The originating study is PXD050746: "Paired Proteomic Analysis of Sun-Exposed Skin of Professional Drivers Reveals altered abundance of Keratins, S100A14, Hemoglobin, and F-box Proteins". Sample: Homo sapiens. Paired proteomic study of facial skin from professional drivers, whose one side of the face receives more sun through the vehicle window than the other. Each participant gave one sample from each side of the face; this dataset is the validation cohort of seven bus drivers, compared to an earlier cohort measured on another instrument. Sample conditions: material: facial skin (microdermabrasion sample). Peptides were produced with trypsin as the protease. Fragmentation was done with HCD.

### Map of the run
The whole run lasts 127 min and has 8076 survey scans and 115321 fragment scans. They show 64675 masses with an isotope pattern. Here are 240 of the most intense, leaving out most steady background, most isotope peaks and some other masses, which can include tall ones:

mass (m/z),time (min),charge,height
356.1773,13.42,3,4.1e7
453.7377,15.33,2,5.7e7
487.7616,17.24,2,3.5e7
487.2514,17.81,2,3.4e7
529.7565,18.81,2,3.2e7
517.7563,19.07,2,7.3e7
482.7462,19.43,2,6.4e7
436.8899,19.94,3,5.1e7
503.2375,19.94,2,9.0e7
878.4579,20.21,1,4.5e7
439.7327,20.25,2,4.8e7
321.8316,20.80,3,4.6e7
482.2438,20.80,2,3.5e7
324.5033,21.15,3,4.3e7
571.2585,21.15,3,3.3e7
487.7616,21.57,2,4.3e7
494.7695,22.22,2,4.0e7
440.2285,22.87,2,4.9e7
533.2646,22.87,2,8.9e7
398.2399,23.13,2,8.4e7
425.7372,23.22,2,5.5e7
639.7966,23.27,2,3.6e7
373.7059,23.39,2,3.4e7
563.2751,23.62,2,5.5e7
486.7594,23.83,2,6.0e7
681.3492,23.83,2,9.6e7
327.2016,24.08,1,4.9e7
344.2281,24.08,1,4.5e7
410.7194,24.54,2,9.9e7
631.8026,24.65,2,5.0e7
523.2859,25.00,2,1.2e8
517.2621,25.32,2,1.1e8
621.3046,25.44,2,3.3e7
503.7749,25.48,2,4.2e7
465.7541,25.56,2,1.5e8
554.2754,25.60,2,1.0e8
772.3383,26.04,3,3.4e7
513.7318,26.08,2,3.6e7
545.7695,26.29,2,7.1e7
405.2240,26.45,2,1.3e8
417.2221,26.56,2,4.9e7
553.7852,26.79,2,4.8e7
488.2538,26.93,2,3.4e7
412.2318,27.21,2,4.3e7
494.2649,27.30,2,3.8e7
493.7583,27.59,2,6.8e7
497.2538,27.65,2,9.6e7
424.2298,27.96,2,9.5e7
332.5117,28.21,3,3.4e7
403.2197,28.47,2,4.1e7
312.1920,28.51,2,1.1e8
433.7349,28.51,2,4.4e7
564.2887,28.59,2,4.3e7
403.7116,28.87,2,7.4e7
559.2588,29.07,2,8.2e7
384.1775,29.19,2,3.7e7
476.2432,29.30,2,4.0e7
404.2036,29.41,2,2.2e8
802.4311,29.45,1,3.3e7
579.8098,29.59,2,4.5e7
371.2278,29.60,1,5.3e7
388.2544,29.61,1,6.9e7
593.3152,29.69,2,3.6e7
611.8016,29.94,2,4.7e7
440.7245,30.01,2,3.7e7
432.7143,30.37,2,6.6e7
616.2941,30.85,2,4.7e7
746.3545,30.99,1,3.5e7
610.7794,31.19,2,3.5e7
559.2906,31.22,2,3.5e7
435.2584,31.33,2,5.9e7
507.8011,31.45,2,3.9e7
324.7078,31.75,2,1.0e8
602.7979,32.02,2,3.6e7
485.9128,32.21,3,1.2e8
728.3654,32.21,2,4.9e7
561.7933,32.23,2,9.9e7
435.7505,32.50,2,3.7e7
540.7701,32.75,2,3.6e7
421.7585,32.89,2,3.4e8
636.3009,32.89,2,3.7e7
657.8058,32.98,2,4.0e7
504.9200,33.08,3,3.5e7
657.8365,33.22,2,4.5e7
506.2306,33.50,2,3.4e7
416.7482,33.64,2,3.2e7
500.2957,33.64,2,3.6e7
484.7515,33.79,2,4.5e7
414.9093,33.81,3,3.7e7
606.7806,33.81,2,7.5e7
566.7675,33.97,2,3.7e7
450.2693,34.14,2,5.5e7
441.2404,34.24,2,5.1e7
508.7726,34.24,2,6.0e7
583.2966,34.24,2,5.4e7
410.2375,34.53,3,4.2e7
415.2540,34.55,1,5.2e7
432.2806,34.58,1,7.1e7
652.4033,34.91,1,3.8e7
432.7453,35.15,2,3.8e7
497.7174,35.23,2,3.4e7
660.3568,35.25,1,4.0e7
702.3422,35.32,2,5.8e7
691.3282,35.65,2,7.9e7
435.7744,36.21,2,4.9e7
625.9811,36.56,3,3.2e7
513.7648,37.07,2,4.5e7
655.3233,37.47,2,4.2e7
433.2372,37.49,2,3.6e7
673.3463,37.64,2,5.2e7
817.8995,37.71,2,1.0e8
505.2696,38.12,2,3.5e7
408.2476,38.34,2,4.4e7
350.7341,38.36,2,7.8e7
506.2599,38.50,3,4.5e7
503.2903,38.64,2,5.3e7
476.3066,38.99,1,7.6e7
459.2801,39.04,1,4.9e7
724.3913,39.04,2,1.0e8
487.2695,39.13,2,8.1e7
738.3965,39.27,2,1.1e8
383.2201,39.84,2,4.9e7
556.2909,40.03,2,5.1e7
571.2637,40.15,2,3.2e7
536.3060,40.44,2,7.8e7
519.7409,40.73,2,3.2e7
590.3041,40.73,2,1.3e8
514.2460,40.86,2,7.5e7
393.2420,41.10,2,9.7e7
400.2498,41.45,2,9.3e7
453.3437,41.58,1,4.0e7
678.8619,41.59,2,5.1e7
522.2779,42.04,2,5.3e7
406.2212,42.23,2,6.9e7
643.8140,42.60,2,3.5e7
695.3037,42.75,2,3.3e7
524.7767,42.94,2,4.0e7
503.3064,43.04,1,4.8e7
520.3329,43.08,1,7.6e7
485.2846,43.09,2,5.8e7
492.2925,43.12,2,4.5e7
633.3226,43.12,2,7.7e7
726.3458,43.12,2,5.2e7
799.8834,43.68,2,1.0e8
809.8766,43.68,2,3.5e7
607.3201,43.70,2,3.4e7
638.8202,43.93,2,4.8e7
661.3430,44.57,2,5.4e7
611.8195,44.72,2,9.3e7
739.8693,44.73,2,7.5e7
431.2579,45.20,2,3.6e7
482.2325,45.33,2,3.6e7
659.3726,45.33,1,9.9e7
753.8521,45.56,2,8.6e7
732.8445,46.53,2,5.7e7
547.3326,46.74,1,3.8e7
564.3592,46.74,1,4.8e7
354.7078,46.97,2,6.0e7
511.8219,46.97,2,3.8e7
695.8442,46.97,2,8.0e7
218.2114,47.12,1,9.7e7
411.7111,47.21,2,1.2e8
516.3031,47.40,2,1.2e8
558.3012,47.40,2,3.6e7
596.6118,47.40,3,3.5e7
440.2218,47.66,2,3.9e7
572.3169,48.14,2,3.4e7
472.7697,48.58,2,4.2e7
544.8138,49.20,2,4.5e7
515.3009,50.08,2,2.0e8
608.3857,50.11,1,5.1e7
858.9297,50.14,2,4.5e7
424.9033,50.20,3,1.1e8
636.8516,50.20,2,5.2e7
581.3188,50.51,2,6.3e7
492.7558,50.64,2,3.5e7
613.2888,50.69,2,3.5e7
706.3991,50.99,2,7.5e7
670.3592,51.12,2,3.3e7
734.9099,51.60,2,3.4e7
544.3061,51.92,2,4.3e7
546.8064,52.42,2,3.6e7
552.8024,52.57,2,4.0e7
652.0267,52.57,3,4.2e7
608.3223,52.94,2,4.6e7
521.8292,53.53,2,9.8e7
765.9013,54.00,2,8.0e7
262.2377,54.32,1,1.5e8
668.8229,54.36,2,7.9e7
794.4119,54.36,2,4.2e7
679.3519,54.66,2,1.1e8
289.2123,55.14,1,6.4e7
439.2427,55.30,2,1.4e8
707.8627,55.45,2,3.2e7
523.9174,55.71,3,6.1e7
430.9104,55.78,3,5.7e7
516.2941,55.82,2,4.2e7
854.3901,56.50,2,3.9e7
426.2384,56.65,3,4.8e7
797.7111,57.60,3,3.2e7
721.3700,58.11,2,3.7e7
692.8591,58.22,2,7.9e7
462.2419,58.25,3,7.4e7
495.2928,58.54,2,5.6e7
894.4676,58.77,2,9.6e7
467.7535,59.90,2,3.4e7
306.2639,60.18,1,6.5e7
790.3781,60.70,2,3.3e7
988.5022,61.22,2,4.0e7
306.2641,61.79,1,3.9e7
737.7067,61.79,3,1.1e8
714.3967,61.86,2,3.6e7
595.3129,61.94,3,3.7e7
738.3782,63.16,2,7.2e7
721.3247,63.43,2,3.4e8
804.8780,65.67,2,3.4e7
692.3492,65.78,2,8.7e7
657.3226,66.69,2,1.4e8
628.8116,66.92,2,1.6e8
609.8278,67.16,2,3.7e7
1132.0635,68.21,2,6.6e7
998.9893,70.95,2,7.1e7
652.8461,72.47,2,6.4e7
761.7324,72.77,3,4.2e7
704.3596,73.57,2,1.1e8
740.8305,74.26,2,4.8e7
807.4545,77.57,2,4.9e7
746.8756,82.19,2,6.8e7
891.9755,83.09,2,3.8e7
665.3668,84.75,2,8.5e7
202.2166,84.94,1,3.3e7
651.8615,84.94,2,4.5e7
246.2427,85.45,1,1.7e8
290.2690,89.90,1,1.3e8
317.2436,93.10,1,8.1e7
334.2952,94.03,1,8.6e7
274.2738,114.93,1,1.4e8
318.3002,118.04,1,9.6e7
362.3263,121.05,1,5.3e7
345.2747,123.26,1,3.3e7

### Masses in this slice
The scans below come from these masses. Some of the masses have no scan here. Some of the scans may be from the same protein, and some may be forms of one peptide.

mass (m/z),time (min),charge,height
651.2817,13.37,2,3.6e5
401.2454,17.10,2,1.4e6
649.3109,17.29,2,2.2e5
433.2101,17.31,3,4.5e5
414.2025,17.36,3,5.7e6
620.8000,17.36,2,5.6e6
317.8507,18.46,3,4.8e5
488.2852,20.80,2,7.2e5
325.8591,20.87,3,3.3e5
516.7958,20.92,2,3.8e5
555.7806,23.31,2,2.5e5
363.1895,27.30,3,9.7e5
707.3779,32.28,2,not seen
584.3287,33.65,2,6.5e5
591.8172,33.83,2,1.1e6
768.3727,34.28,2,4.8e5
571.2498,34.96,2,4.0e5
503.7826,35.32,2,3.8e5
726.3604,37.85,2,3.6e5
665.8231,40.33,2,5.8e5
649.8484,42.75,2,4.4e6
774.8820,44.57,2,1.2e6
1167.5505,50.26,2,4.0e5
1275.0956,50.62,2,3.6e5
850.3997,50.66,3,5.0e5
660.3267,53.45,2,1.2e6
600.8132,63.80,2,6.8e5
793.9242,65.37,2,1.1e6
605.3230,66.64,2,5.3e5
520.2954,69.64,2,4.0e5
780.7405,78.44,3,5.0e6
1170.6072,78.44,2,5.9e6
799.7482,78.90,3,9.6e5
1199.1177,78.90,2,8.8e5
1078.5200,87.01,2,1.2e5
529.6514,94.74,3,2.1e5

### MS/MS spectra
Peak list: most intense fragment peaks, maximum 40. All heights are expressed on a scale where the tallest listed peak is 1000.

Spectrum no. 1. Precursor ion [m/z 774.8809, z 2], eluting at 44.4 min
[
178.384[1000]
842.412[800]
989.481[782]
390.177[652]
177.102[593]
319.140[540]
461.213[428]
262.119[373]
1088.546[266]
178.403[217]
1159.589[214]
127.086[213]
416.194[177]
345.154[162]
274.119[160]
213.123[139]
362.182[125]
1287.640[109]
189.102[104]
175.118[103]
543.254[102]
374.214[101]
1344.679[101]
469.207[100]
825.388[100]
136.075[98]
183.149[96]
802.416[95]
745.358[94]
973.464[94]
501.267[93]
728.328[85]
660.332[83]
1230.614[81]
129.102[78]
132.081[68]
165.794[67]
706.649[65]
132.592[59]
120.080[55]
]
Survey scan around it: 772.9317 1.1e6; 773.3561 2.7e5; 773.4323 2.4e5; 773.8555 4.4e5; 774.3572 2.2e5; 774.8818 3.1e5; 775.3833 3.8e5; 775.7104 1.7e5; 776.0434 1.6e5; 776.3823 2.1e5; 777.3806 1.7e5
Putative peptide: (cam)-FGGAAVFPNQEQAR
Confidence in the match: 90%
Source protein: Thymidine phosphorylase (TYMP, P19971)
Matched peaks:
y1	175.12
y3	374.21
y6	745.36
y7	842.41
y8	989.48
y9	1088.55
y10	1159.59
y11	1230.61
y12	1287.64
y13	1344.68
b2	262.12
b3	319.14
b4	390.18
b5	461.21
y6-NH3	728.33
y7-NH3	825.39
a1	177.10
a4	362.18
internal-PNQE	469.21
imm F	120.08

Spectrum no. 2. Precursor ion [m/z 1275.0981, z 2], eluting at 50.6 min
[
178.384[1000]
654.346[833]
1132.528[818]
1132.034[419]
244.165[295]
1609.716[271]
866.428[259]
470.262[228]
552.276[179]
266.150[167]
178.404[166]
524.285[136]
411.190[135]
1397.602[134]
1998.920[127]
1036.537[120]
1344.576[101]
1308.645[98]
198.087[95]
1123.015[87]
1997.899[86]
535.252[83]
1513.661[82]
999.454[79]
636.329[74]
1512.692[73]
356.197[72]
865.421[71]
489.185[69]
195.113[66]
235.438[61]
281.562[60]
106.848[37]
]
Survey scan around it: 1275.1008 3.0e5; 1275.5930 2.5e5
Putative peptide: GTGAPPAPGDFSGEGSQGLPDPSPEPK
Confidence in the match: 90%
Source protein: Thymidine phosphorylase (TYMP, P19971)
Matched peaks:
y2	244.17
y4	470.26
y6	654.35
y8	866.43
y10	1036.54
y13	1308.65
y20	1997.90
y20++	999.45
y23++	1132.03
b7	552.28
b17	1513.66
y6-H2O	636.33
y23-H2O++	1123.02
b3-H2O	198.09
a7	524.29
internal-PP	195.11
internal-APP	266.15
internal-PSPE	411.19
internal-PPAPGD	535.25
y23++ M+1	1132.53

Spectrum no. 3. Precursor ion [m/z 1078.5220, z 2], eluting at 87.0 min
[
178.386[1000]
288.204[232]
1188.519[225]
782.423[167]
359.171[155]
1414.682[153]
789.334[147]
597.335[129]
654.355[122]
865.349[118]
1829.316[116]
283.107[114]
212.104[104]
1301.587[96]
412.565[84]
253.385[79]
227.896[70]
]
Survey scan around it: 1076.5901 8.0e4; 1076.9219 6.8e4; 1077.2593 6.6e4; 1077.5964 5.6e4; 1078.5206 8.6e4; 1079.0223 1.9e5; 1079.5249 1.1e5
Putative peptide: ALEVEEALLC(cam)MDGAGPPDLR
Confidence in the match: 90%
Source protein: Thymidine phosphorylase (TYMP, P19971)
Matched peaks:
y2	288.20
y5	597.34
y6	654.36
y8	782.42
y11	1188.52
y12	1301.59
y13	1414.68

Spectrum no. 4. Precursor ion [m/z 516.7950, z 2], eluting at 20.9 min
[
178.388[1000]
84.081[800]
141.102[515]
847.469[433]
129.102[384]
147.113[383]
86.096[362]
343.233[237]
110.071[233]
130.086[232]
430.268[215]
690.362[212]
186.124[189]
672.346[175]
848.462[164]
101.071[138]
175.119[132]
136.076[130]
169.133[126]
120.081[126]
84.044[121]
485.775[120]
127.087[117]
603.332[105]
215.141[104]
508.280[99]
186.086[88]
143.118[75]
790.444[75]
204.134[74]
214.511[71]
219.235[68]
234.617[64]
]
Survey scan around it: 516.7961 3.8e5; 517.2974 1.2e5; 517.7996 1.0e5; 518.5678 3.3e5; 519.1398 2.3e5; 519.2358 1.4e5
Putative peptide: (cam)-KGNFVSPVK
Confidence in the match: 60%
Other possibilities: K(cam)GNFVSPVK (prob. 30%)
The site of the modification is ambiguous.
Source protein: Pro-cathepsin H (CTSH, P09668)
Matched peaks (best match):
y1	147.11
y3	343.23
y4	430.27
y7	790.44
y8	847.47
b1	186.12
b5	603.33
b6	690.36
y1-H2O	129.10
y1-NH3	130.09
b6-H2O	672.35
prec-NH3++	508.28
imm K-NH3	84.08
imm F	120.08

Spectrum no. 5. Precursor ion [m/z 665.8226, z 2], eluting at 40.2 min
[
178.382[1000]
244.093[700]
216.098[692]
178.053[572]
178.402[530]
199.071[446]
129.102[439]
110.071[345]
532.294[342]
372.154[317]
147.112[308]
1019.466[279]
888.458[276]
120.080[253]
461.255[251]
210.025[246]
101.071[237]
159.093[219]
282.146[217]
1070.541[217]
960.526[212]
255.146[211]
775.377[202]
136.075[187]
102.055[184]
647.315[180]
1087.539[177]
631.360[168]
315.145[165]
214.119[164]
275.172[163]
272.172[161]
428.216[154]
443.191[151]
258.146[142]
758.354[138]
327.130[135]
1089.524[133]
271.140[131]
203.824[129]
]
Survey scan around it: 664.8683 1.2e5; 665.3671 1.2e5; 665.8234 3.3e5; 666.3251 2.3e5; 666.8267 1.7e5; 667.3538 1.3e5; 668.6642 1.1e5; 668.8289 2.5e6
Putative peptide: (cam)-GEQALQDAWQK
Confidence in the match: 60%
Other possibilities: GE(cam)QALQDAWQK (prob. 10%); something else (prob. 30%)
The site of the modification is ambiguous.
Source protein: Keratin, type II cytoskeletal 1b (KRT77, Q7Z794) (or a close relative), if the peptide is right
Matched peaks (best match):
y1	147.11
y2	275.17
y3	461.26
y4	532.29
y5	647.32
y6	775.38
y7	888.46
y9	1087.54
b2	244.09
b3	372.15
b4	443.19
y1-H2O	129.10
y2-NH3	258.15
y6-NH3	758.35
y9-NH3	1070.54
a2	216.10
internal-WQ	315.15
internal-ALQD	428.22
imm Q	101.07
imm E	102.06
imm W	159.09

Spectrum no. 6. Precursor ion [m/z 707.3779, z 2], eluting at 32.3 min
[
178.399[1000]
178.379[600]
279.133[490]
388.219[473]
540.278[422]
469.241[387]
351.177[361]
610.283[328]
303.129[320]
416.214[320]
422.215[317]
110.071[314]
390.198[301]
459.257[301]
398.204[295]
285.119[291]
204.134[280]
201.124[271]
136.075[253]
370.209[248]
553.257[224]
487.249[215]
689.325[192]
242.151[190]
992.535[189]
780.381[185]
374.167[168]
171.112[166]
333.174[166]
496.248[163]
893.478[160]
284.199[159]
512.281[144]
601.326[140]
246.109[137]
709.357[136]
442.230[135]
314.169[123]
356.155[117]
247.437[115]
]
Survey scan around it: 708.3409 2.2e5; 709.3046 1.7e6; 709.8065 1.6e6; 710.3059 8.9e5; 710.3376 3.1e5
Putative peptide: VNHAVLAVGYGEK(cam)
Confidence in the match: 55%
Other possibilities: VNHAVLAVGYGE(cam)K (prob. 20%); something else (prob. 25%)
The site of the modification is ambiguous.
Source protein: Pro-cathepsin H (CTSH, P09668), if the peptide is right
Matched peaks (best match):
y1	204.13
y2	333.17
y3	390.20
y4	553.26
y5	610.28
y6	709.36
y7	780.38
y8	893.48
y9	992.54
b3	351.18
b4	422.22
internal-AVL	284.20
imm H	110.07
imm Y	136.08

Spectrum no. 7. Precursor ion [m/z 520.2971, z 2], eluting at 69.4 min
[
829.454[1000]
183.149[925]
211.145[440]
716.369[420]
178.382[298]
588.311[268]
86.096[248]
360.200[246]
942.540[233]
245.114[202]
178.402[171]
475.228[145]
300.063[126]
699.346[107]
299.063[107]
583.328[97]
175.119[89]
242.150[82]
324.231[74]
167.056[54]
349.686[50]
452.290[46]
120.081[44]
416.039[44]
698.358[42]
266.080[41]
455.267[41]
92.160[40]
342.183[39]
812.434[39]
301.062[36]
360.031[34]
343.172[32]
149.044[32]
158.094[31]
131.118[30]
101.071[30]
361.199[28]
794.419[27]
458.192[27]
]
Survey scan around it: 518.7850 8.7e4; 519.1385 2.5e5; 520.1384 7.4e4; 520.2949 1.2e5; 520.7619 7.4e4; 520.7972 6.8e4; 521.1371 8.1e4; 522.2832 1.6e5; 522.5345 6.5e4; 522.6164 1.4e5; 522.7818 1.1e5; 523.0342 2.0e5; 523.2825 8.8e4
Putative peptide: PILQIDNAR
Confidence in the match: 99%
Source protein: Keratin, type I cytoskeletal 16 (KRT16, P08779) (or a close relative)
Matched peaks:
y1	175.12
y3	360.20
y4	475.23
y5	588.31
y6	716.37
y7	829.45
y8	942.54
b2	211.15
b3	324.23
b4	452.29
y1-NH3	158.09
y3-NH3	343.17
y6-H2O	698.36
y6-NH3	699.35
y6-H2O++	349.69
y7-NH3	812.43
a2	183.15
internal-LQ	242.15
imm L/I	86.10
imm Q	101.07

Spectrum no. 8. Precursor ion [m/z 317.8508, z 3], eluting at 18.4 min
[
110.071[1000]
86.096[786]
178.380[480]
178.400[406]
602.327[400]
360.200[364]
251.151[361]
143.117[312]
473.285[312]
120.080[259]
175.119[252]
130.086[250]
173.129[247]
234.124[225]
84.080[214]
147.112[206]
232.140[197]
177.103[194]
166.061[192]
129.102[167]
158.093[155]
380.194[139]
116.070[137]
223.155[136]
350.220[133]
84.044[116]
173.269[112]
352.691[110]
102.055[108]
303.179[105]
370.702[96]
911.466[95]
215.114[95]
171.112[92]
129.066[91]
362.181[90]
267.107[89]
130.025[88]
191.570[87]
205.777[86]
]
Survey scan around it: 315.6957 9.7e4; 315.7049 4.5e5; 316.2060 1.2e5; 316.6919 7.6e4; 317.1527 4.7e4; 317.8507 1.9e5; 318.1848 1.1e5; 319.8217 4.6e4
Putative peptide: VLHELGAGR
Confidence in the match: 99%
Source protein: Thymidine phosphorylase (TYMP, P19971)
Matched peaks:
y1	175.12
y2	232.14
y3	303.18
y4	360.20
y5	473.29
y6	602.33
b3	350.22
y1-NH3	158.09
y2-NH3	215.11
internal-GA	129.07
internal-LG-CO	143.12
internal-LG	171.11
internal-LH-CO	223.16
internal-LH	251.15
internal-HE	267.11
internal-LHE-H2O	362.18
internal-LHE	380.19
imm E-H2O	84.04
imm L/I	86.10
imm E	102.06
imm H	110.07

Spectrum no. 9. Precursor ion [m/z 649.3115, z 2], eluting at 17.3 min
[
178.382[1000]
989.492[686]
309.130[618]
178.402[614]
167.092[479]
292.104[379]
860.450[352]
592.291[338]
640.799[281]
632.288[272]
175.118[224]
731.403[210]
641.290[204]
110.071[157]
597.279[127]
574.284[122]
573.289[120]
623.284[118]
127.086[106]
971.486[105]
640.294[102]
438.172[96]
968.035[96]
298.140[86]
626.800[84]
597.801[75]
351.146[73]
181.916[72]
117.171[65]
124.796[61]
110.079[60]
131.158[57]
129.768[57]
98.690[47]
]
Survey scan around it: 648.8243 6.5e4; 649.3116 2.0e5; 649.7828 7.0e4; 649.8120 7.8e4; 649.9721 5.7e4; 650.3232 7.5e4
Putative peptide: NH(cam)EEEVNTLR
Confidence in the match: 90%
Source protein: Keratin, type I cuticular Ha4 (KRT34, O76011) (or a close relative)
Matched peaks:
y1	175.12
y6	731.40
y7	860.45
y8	989.49
y9++	592.29
b2	309.13
b3	438.17
y8-H2O	971.49
b2-NH3	292.10
prec-H2O++	640.29
prec-NH3++	640.80
imm H	110.07

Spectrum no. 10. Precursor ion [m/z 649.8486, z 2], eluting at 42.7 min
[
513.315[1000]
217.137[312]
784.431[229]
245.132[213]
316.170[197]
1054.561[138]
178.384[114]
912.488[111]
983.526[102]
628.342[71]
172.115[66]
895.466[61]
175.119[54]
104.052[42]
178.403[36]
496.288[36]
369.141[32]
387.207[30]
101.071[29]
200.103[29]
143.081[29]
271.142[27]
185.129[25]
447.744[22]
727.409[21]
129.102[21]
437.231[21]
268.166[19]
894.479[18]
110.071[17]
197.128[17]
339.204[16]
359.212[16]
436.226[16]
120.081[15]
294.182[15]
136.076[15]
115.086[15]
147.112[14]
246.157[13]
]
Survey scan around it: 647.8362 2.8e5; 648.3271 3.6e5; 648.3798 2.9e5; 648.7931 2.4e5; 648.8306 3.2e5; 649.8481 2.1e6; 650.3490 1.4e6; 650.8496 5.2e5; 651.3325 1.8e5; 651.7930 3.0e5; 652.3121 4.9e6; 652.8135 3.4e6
Putative peptide: MLAAQGVDPGLAR
Confidence in the match: 99%
Source protein: Thymidine phosphorylase (TYMP, P19971)
Matched peaks:
y1	175.12
y2	246.16
y5	513.32
y6	628.34
y7	727.41
y8	784.43
y9	912.49
y10	983.53
y11	1054.56
b2	245.13
b3	316.17
b4	387.21
y5-NH3	496.29
y9-H2O	894.48
y9-NH3	895.47
y9-H2O++	447.74
a2	217.14
a4	359.21
internal-AA-CO	115.09
internal-AA	143.08
internal-LA	185.13
internal-AQ	200.10
internal-PGL	268.17
internal-AAQ	271.14
internal-PGLA	339.20
imm Q	101.07
imm M	104.05

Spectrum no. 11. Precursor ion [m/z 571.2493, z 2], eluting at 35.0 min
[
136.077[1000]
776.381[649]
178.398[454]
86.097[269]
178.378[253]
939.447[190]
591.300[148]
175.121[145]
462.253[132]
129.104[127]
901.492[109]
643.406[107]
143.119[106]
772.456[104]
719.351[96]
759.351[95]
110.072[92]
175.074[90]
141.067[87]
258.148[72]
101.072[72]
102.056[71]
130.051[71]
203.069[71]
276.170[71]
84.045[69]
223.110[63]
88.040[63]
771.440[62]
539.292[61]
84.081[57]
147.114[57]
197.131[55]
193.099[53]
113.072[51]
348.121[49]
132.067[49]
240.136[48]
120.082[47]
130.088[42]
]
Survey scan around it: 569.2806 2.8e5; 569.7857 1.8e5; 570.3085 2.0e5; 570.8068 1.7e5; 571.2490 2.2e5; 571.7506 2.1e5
Putative peptide: DSYGQEWTR
Confidence in the match: 99%
Source protein: Potassium-transporting ATPase alpha chain 2 (ATP12A, P54707)
Matched peaks:
y1	175.12
y2	276.17
y3	462.25
y4	591.30
y5	719.35
y6	776.38
y7	939.45
b2	203.07
y6-NH3	759.35
b3-H2O	348.12
a1	88.04
a2	175.07
imm E-H2O	84.05
imm Q	101.07
imm E	102.06
imm Y	136.08

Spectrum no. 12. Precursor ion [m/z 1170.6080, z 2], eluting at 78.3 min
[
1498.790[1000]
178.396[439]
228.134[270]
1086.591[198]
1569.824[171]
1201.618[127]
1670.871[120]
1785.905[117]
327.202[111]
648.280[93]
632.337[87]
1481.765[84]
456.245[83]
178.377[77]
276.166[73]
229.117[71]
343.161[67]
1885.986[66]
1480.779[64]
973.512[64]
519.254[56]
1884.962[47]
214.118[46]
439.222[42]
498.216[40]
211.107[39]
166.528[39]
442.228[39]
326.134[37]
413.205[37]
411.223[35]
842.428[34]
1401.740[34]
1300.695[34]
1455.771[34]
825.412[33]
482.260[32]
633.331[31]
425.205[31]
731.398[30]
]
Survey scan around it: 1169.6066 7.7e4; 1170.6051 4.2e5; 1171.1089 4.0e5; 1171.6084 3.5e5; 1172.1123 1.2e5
Putative peptide: LNVEVDTAPTVDLNQVLNETR
Confidence in the match: 99%
Source protein: Keratin, type I cuticular Ha4 (KRT34, O76011) (or a close relative)
Matched peaks:
y2	276.17
y4	519.25
y5	632.34
y6	731.40
y8	973.51
y9	1086.59
y10	1201.62
y11	1300.70
y12	1401.74
y13	1498.79
y14	1569.82
y15	1670.87
y16	1785.91
y17	1884.96
b2	228.13
b3	327.20
b4	456.25
b8	842.43
b14	1481.77
y13-H2O	1480.78
b2-NH3	211.11
b4-NH3	439.22
b8-NH3	825.41
internal-NV	214.12
internal-VE	229.12
internal-NVE	343.16
internal-PTVD	413.21
internal-NVEV	442.23

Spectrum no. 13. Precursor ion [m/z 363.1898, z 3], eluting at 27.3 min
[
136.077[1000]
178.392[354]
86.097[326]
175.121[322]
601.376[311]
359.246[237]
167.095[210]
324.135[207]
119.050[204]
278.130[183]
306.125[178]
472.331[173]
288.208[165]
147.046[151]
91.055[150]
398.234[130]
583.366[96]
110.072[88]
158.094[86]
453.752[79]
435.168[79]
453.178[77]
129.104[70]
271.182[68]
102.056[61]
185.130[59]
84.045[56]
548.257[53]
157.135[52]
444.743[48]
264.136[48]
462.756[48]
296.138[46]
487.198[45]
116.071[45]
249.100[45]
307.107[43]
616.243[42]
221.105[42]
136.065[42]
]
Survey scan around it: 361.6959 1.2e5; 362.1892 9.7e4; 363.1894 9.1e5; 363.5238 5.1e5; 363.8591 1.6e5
Putative peptide: YEH(cam)ELALR
Confidence in the match: 70%
Other possibilities: something else (prob. 30%)
Source protein: Keratin, type I cytoskeletal 16 (KRT16, P08779) (or a close relative), if the peptide is right
Matched peaks:
y1	175.12
y2	288.21
y3	359.25
y4	472.33
y5	601.38
y6++	398.23
y7++	462.76
b3	487.20
b4	616.24
y1-NH3	158.09
y2-NH3	271.18
y5-H2O	583.37
y7-H2O++	453.75
internal-LA-CO	157.14
internal-LA	185.13
internal-EH(cam)-CO	296.14
internal-EH(cam)-H2O	306.13
internal-EH(cam)	324.14
internal-EH(cam)E-H2O	435.17
internal-EH(cam)E	453.18
imm E-H2O	84.05
imm L/I	86.10
imm E	102.06
imm H	110.07
imm Y	136.08

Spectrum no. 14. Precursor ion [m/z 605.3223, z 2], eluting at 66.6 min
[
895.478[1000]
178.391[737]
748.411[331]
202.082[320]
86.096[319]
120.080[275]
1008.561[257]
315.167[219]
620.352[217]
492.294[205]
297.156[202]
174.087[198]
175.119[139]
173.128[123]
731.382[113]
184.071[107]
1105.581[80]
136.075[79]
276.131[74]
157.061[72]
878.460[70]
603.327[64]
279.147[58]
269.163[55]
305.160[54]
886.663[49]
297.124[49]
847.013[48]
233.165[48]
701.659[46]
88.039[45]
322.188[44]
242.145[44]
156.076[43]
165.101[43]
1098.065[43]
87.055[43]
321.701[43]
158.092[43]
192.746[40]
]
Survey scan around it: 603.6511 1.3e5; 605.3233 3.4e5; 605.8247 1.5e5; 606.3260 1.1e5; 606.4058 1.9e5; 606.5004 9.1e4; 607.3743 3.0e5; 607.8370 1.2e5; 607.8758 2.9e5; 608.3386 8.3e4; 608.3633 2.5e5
Putative peptide: NSIFQQGLFR
Confidence in the match: 99%
Source protein: Potassium-transporting ATPase alpha chain 2 (ATP12A, P54707)
Matched peaks:
y1	175.12
y2	322.19
y4	492.29
y5	620.35
y6	748.41
y7	895.48
y8	1008.56
b2	202.08
b3	315.17
y1-NH3	158.09
y2-NH3	305.16
y5-NH3	603.33
y6-NH3	731.38
y7-NH3	878.46
b2-H2O	184.07
b3-H2O	297.16
a1	87.06
a2	174.09
imm L/I	86.10
imm F	120.08

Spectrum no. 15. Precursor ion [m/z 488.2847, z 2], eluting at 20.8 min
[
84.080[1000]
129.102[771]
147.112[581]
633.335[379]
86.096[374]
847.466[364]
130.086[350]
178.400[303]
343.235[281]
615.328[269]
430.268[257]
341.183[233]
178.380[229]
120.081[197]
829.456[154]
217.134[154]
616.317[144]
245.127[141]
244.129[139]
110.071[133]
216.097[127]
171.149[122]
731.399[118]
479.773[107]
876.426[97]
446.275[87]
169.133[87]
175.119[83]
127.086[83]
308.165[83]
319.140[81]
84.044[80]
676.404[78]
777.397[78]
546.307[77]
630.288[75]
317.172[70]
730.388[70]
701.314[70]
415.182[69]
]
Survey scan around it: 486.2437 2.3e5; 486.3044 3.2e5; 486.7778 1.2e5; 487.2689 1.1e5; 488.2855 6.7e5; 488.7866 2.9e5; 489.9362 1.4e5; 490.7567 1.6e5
Putative peptide: KGNFVSPVK
Confidence in the match: 99%
Source protein: Pro-cathepsin H (CTSH, P09668)
Matched peaks:
y1	147.11
y3	343.24
y4	430.27
y6	676.40
y8	847.47
b5	546.31
b6	633.34
b6++	317.17
b7	730.39
b8	829.46
y1-H2O	129.10
y1-NH3	130.09
b6-H2O	615.33
b6-H2O++	308.17
prec-NH3++	479.77
internal-GNF	319.14
imm K-NH3	84.08
imm F	120.08

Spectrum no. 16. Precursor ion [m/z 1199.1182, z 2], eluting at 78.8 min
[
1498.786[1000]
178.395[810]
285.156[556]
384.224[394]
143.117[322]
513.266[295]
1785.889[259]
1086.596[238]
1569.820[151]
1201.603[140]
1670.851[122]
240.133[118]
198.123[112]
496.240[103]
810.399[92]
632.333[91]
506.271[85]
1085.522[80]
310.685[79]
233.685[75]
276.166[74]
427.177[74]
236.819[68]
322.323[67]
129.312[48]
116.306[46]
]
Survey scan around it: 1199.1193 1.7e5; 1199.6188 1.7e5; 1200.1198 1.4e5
Compared with scan 12, this peptide measures about 57.02 Da heavier. Shared peaks include scan 12's y2, y5, y9, y10, y13, y14, y15 and y16. Moved by the same mass: that scan's b2 to 285.16, b3 to 384.22, b4 to 513.27.
Putative peptide: (cam)-LNVEVDTAPTVDLNQVLNETR
Confidence in the match: 70%
Other possibilities: something else (prob. 30%)
Source protein: Keratin, type I cuticular Ha4 (KRT34, O76011) (or a close relative), if the peptide is right
Matched peaks:
y2	276.17
y5	632.33
y9	1086.60
y10	1201.60
y13	1498.79
y14	1569.82
y15	1670.85
y16	1785.89
b2	285.16
b3	384.22
b4	513.27
b4-NH3	496.24
b7-H2O	810.40
a1	143.12

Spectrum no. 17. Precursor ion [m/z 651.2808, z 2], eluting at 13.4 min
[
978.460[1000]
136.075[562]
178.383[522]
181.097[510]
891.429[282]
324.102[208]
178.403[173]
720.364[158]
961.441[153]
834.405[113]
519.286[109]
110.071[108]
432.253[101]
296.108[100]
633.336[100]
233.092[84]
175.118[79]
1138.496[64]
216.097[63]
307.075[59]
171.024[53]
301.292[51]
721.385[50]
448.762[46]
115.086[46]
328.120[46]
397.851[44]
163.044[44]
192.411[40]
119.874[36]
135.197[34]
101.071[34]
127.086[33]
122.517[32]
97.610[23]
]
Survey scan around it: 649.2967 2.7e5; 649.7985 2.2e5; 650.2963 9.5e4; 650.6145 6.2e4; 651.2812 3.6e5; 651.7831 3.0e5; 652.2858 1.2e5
Putative peptide: YC(cam)SGNSNSGSLR
Confidence in the match: 99%
Source protein: Keratin-associated protein 26-1 (KRTAP26-1, Q6PEX3) (or a close relative)
Matched peaks:
y1	175.12
y4	432.25
y5	519.29
y6	633.34
y7	720.36
y8	834.41
y9	891.43
y10	978.46
y11	1138.50
b2	324.10
y10-NH3	961.44
a2	296.11
imm Y	136.08

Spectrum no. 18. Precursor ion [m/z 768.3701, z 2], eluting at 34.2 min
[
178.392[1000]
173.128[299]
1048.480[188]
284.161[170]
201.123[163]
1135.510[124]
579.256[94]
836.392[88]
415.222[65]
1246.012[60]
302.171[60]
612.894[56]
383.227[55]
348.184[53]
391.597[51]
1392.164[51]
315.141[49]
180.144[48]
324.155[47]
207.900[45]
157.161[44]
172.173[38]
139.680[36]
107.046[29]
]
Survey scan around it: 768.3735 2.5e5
Putative peptide: TVTVSPDGSLC(cam)ASGGK
Confidence in the match: 90%
Source protein: Small ribosomal subunit protein RACK1 (RACK1, P63244)
Matched peaks:
y4	348.18
y6	579.26
y9	836.39
y11	1048.48
y12	1135.51
b2	201.12
b3	302.17
b3-H2O	284.16
b4-H2O	383.23
a2	173.13

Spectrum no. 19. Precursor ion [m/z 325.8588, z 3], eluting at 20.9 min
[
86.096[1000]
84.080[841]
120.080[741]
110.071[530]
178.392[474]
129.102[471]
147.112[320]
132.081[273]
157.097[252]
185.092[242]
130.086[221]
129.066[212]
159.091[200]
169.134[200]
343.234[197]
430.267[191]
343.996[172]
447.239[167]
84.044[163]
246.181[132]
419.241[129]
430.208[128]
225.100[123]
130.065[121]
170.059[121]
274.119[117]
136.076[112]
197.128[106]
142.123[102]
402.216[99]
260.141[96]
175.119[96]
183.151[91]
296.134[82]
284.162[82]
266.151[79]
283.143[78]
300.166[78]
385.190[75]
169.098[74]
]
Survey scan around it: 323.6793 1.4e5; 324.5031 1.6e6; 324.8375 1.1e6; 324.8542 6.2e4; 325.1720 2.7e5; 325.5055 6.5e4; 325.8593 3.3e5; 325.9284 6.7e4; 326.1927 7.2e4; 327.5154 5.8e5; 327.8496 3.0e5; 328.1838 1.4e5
The same neutral mass as scan 15, at another charge and at about the same time. The peaks in common include that scan's y1, y3 and y4.
Putative peptide: KGNFVSPVK
Confidence in the match: 99%
Source protein: Pro-cathepsin H (CTSH, P09668)
Matched peaks:
y1	147.11
y2	246.18
y3	343.23
y4	430.27
b3	300.17
b4	447.24
y1-H2O	129.10
y1-NH3	130.09
b2-NH3	169.10
b3-NH3	283.14
b4-NH3	430.21
a4	419.24
internal-VSP-H2O	266.15
internal-VSP	284.16
imm K-NH3	84.08
imm F	120.08

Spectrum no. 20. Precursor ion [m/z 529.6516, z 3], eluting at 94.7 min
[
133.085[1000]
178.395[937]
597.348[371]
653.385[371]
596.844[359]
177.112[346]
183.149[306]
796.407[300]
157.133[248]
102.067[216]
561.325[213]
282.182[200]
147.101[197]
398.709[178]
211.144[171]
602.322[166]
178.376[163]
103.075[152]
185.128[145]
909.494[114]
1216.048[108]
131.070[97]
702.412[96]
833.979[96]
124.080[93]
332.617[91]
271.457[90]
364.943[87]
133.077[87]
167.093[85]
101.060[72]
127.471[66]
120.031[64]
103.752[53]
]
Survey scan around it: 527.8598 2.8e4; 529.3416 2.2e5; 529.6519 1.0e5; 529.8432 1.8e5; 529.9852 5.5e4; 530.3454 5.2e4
Putative peptide: ALPLALVLH(cam)ELGAGR
Confidence in the match: 75%
Other possibilities: something else (prob. 25%)
Source protein: Thymidine phosphorylase (TYMP, P19971), if the peptide is right
Matched peaks:
y6	602.32
y7	796.41
y7++	398.71
y8	909.49
y10++	561.33
y11++	596.84
y12++	653.39
b2	185.13
b3	282.18
a2	157.13
y11++ M+1	597.35

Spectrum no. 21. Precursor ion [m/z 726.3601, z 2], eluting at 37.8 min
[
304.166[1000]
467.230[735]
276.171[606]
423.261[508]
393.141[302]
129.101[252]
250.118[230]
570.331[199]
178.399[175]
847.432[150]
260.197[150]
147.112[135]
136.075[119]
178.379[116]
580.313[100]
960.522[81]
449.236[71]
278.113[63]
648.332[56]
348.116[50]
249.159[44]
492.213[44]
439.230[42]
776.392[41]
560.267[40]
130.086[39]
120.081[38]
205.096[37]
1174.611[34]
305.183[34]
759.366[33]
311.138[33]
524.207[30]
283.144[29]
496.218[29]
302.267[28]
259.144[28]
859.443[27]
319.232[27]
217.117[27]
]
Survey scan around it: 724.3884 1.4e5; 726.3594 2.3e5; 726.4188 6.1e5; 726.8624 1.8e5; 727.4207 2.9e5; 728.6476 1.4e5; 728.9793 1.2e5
Putative peptide: (cam)-GYDVIAQAQSGTGK
Confidence in the match: 70%
Other possibilities: something else (prob. 30%)
Source protein: Eukaryotic initiation factor 4A-I (EIF4A1, P60842) (or a close relative), if the peptide is right
Matched peaks:
y1	147.11
y3	305.18
y5	449.24
y7	648.33
y8	776.39
y9	847.43
y10	960.52
y12	1174.61
b2	278.11
b3	393.14
b4	492.21
y1-H2O	129.10
y1-NH3	130.09
y6-NH3	560.27
y8-NH3	759.37
a2	250.12
imm Y	136.08

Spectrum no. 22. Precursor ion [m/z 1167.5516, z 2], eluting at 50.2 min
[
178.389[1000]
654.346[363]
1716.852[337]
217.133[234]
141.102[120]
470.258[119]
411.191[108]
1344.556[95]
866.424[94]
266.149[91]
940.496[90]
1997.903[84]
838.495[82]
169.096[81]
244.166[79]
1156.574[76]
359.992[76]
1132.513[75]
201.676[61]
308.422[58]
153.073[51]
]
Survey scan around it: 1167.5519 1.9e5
Compared with scan 2, this peptide measures about 215.09 Da lighter. Shared peaks include that scan's y2, y4, y6, y8 and y20.
Putative peptide: APPAPGDFSGEGSQGLPDPSPEPK
Confidence in the match: 90%
Source protein: Thymidine phosphorylase (TYMP, P19971)
Matched peaks:
y2	244.17
y4	470.26
y6	654.35
y8	866.42
y20	1997.90
b2	169.10
b3	266.15
a2	141.10

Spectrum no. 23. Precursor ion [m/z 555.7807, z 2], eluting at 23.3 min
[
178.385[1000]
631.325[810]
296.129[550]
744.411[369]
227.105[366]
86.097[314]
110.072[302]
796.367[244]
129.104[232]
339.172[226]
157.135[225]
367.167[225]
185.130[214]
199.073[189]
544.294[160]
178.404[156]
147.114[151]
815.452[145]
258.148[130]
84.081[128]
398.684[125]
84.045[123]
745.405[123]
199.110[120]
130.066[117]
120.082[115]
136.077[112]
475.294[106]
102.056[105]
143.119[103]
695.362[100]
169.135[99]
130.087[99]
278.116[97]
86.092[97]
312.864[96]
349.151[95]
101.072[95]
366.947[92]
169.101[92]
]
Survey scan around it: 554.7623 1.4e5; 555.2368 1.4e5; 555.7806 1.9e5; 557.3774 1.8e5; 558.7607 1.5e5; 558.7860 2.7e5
Putative peptide: (+26)-DGPALSGPQSR
Confidence in the match: 80%
Other possibilities: something else (prob. 20%)
Source protein: Thymidine phosphorylase (TYMP, P19971), if the peptide is right
Matched peaks:
y5	544.29
y6	631.33
y7	744.41
y8	815.45
b2	199.07
b3	296.13
b4	367.17
b3-H2O	278.12
a4	339.17
internal-LSG	258.15
imm Q-NH3	84.05
imm L/I	86.10
imm Q	101.07

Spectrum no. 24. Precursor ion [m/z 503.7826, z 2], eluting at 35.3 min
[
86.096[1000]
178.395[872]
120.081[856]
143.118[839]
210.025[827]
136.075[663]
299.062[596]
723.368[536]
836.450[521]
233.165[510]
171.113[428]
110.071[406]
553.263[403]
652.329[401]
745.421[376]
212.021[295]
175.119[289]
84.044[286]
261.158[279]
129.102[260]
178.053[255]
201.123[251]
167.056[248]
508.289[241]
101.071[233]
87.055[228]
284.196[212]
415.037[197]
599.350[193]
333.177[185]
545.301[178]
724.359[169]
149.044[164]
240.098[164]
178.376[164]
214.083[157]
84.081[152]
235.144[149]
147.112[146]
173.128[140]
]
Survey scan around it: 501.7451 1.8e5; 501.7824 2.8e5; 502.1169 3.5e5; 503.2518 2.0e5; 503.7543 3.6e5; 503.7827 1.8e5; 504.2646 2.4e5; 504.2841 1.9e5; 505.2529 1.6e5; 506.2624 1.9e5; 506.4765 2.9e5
Putative peptide: AVLAVGYGEK
Confidence in the match: 99%
Source protein: Pro-cathepsin H (CTSH, P09668)
Matched peaks:
y1	147.11
y3	333.18
y5	553.26
y6	652.33
y7	723.37
y8	836.45
b2	171.11
b3	284.20
y1-H2O	129.10
a2	143.12
imm E-H2O	84.04
imm K-NH3	84.08
imm L/I	86.10
imm Y	136.08

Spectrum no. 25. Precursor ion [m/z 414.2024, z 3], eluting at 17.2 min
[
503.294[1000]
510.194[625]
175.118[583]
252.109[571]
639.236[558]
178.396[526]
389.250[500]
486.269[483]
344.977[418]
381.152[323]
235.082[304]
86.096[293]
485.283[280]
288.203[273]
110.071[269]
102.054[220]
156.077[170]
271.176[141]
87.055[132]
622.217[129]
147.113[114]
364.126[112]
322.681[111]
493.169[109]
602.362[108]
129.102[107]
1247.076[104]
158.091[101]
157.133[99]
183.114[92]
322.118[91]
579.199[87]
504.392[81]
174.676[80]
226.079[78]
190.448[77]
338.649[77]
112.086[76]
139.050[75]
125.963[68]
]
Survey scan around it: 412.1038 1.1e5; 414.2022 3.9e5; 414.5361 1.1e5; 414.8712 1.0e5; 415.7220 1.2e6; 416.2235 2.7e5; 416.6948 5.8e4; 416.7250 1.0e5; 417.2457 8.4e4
Against scan 9, this peptide measures about 57.02 Da lighter. Recurring here: scan 9's y1. Shifted by that mass: scan 9's b2 to 252.11, b3 to 381.15.
Putative peptide: NHEEEVNTLR
Confidence in the match: 99%
Source protein: Keratin, type I cuticular Ha4 (KRT34, O76011) (or a close relative)
Matched peaks:
y1	175.12
y2	288.20
y3	389.25
y4	503.29
y5	602.36
b2	252.11
b3	381.15
b4	510.19
b5	639.24
y1-NH3	158.09
y2-NH3	271.18
y4-H2O	485.28
y4-NH3	486.27
b2-NH3	235.08
b3-NH3	364.13
b4-NH3	493.17
b5-NH3	622.22
a1	87.06
imm L/I	86.10
imm E	102.05
imm H	110.07
imm R-NH3	112.09

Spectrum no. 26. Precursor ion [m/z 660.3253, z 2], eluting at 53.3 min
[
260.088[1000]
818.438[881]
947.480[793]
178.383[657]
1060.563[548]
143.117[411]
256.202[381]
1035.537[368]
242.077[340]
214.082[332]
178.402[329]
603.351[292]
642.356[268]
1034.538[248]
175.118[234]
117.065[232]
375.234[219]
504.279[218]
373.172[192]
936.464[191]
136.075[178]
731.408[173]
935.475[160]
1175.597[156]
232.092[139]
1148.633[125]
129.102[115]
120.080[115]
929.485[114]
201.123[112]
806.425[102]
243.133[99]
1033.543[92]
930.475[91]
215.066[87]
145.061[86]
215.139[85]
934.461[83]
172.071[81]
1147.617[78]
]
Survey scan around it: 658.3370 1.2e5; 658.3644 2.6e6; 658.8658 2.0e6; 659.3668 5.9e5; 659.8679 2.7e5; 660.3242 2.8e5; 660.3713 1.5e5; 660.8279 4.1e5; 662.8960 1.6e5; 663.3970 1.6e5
Putative peptide: (cam)-SDLESQVESLR
Confidence in the match: 80%
Other possibilities: something else (prob. 20%)
Source protein: Keratin, type I cuticular Ha4 (KRT34, O76011) (or a close relative), if the peptide is right
Matched peaks:
y1	175.12
y3	375.23
y4	504.28
y5	603.35
y6	731.41
y7	818.44
y8	947.48
y9	1060.56
y10	1175.60
b1	145.06
b2	260.09
b3	373.17
b2-H2O	242.08
a1	117.07
a2	232.09
internal-SL	201.12
internal-LE-CO	215.14
internal-LE	243.13

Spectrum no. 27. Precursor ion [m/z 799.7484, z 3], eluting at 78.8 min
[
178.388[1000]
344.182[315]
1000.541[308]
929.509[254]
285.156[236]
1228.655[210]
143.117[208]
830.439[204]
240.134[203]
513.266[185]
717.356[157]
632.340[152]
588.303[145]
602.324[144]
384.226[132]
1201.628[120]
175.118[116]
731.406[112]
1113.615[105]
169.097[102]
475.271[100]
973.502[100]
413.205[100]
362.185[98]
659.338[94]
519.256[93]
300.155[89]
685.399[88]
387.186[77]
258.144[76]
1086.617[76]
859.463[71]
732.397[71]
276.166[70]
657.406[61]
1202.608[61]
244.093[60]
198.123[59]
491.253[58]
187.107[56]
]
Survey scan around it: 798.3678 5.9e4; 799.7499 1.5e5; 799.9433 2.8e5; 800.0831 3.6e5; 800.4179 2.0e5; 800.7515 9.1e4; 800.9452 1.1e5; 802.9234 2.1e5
Relative to scan 12, this peptide measures about 57.02 Da heavier. Recurring here: scan 12's y2, y4, y5, y6, y8 and y10. Moved by the same mass: that scan's b2 to 285.16, b3 to 384.23, b4 to 513.27.
Putative peptide: (cam)-LNVEVDTAPTVDLNQVLNETR
Confidence in the match: 75%
Other possibilities: something else (prob. 25%)
Source protein: Keratin, type I cuticular Ha4 (KRT34, O76011) (or a close relative), if the peptide is right
Matched peaks:
y1	175.12
y2	276.17
y4	519.26
y5	632.34
y6	731.41
y7	859.46
y8	973.50
y10	1201.63
b2	285.16
b3	384.23
b4	513.27
a1	143.12
internal-VDTA	387.19
internal-PTVD	413.21

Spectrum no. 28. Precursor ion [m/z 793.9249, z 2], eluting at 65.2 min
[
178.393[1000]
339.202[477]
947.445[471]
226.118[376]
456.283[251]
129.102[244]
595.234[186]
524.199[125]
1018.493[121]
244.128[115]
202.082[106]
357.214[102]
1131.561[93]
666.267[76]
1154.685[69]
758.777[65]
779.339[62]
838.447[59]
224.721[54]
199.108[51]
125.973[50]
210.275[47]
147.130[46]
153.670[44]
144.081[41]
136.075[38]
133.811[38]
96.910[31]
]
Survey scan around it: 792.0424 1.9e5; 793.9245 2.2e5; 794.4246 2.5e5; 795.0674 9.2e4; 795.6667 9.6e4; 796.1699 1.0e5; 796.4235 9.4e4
Putative peptide: (cam)-VSLVLAPALAAC(cam)GC(cam)K
Confidence in the match: 70%
Other possibilities: something else (prob. 30%)
Source protein: Thymidine phosphorylase (TYMP, P19971), if the peptide is right
Matched peaks:
y4	524.20
y5	595.23
y6	666.27
y7	779.34
y9	947.45
y10	1018.49
y11	1131.56
b2	244.13
b3	357.21
b4	456.28
b2-H2O	226.12
b3-H2O	339.20
a1	129.10

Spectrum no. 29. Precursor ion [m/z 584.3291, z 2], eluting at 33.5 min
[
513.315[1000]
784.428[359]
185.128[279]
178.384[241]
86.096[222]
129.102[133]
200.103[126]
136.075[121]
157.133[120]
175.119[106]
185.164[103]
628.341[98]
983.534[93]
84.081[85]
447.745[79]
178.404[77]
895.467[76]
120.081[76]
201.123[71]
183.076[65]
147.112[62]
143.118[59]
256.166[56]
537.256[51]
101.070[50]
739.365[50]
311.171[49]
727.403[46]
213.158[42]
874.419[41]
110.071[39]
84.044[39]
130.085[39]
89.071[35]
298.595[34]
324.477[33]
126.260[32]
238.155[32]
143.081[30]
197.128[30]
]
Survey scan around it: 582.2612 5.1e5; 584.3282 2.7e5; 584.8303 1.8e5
Against scan 10, the neutral mass is about 131.04 Da lighter. Recurring here: that scan's y1, y5, y6, y7, y8 and y10. Moved by the same mass: that scan's b3 to 185.13 (b2 here), b4 to 256.17 (b3 here).
Putative peptide: LAAQGVDPGLAR
Confidence in the match: 99%
Source protein: Thymidine phosphorylase (TYMP, P19971)
Matched peaks:
y1	175.12
y5	513.32
y6	628.34
y7	727.40
y8	784.43
y10	983.53
b2	185.13
b3	256.17
y9-NH3	895.47
y9-H2O++	447.75
b3-H2O	238.16
a2	157.13
internal-AA	143.08
internal-AQ	200.10
imm Q-NH3	84.04
imm L/I	86.10
imm Q	101.07

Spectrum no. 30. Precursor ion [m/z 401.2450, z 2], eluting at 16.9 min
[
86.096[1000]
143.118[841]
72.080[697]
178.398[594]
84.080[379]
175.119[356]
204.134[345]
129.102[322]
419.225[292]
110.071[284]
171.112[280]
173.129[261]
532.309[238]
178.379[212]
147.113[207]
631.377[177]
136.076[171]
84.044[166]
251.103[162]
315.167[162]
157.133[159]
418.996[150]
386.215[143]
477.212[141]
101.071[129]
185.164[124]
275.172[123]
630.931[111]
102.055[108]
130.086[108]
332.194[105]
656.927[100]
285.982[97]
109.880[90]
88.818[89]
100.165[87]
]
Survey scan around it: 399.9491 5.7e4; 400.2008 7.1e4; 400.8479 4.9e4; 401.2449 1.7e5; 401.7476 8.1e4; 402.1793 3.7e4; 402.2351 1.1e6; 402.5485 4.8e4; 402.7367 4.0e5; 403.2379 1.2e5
Putative peptide: AVVISGAGK
Confidence in the match: 99%
Source protein: Delta(3,5)-Delta(2,4)-dienoyl-CoA isomerase, mitochondrial (ECH1, Q13011)
Matched peaks:
y1	147.11
y2	204.13
y3	275.17
y4	332.19
y5	419.23
y6	532.31
y7	631.38
b2	171.11
y1-H2O	129.10
y1-NH3	130.09
y4-NH3	315.17
a2	143.12
imm V	72.08
imm K-NH3	84.08
imm L/I	86.10

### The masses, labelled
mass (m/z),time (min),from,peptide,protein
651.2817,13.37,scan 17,YC(cam)SGNSNSGSLR,KRTAP26-1 (or a close relative)
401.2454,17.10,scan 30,AVVISGAGK,ECH1
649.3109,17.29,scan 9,NH(cam)EEEVNTLR,KRT34 (or a close relative)
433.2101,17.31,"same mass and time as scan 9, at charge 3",NH(cam)EEEVNTLR,KRT34 (or a close relative)
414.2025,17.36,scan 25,NHEEEVNTLR,KRT34 (or a close relative)
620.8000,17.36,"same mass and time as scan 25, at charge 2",NHEEEVNTLR,KRT34 (or a close relative)
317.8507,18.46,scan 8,VLHELGAGR,TYMP
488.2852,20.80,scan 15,KGNFVSPVK,CTSH
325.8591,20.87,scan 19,KGNFVSPVK,CTSH
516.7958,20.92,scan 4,(cam)-KGNFVSPVK (site uncertain),CTSH
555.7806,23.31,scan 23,(+26)-DGPALSGPQSR (uncertain),"TYMP, if the peptide is right"
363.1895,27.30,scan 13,YEH(cam)ELALR (uncertain),"KRT16 (or a close relative), if the peptide is right"
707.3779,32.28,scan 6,VNHAVLAVGYGEK(cam) (uncertain),"CTSH, if the peptide is right"
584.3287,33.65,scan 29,LAAQGVDPGLAR,TYMP
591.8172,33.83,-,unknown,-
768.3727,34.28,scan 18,TVTVSPDGSLC(cam)ASGGK,RACK1
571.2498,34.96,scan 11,DSYGQEWTR,ATP12A
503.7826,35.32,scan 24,AVLAVGYGEK,CTSH
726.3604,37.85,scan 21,(cam)-GYDVIAQAQSGTGK (uncertain),"EIF4A1 (or a close relative), if the peptide is right"
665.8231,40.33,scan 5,(cam)-GEQALQDAWQK (uncertain),"KRT77 (or a close relative), if the peptide is right"
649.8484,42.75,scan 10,MLAAQGVDPGLAR,TYMP
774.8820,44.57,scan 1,(cam)-FGGAAVFPNQEQAR,TYMP
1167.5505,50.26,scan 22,APPAPGDFSGEGSQGLPDPSPEPK,TYMP
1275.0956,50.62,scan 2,GTGAPPAPGDFSGEGSQGLPDPSPEPK,TYMP
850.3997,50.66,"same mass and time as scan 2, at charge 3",GTGAPPAPGDFSGEGSQGLPDPSPEPK,TYMP
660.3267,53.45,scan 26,(cam)-SDLESQVESLR (uncertain),"KRT34 (or a close relative), if the peptide is right"
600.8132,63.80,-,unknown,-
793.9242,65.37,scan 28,(cam)-VSLVLAPALAAC(cam)GC(cam)K (uncertain),"TYMP, if the peptide is right"
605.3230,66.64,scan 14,NSIFQQGLFR,ATP12A
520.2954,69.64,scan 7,PILQIDNAR,KRT16 (or a close relative)
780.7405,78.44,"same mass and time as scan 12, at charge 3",LNVEVDTAPTVDLNQVLNETR,KRT34 (or a close relative)
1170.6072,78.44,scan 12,LNVEVDTAPTVDLNQVLNETR,KRT34 (or a close relative)
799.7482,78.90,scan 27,(cam)-LNVEVDTAPTVDLNQVLNETR (uncertain),"KRT34 (or a close relative), if the peptide is right"
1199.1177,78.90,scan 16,(cam)-LNVEVDTAPTVDLNQVLNETR (uncertain),"KRT34 (or a close relative), if the peptide is right"
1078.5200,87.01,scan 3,ALEVEEALLC(cam)MDGAGPPDLR,TYMP
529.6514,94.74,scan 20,ALPLALVLH(cam)ELGAGR (uncertain),"TYMP, if the peptide is right"

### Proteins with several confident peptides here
- Scans 1, 2, 3, 8, 10, 22 and 29: 7 peptides of Thymidine phosphorylase (TYMP, P19971). These scans cover residues 8-34, 236-249, 284-303, 346-358 and 400-408 of its 482 residues. Scans 20, 23 and 28 may belong here too.
- Scans 4, 15, 19 and 24: 2 peptides of Pro-cathepsin H (CTSH, P09668). These scans cover residues 125-133 and 282-291 of its 335 residues. Scan 6 may belong here too.
- Scans 9, 12 and 25: 2 peptides of Keratin, type I cuticular Ha4 (KRT34, O76011). These scans cover residues 193-202 and 209-229 of its 394 residues. Scans 16, 26 and 27 may belong here too.
- Scans 11 and 14: 2 peptides of Potassium-transporting ATPase alpha chain 2 (ATP12A, P54707). These scans cover residues 915-923 and 957-966 of its 1039 residues.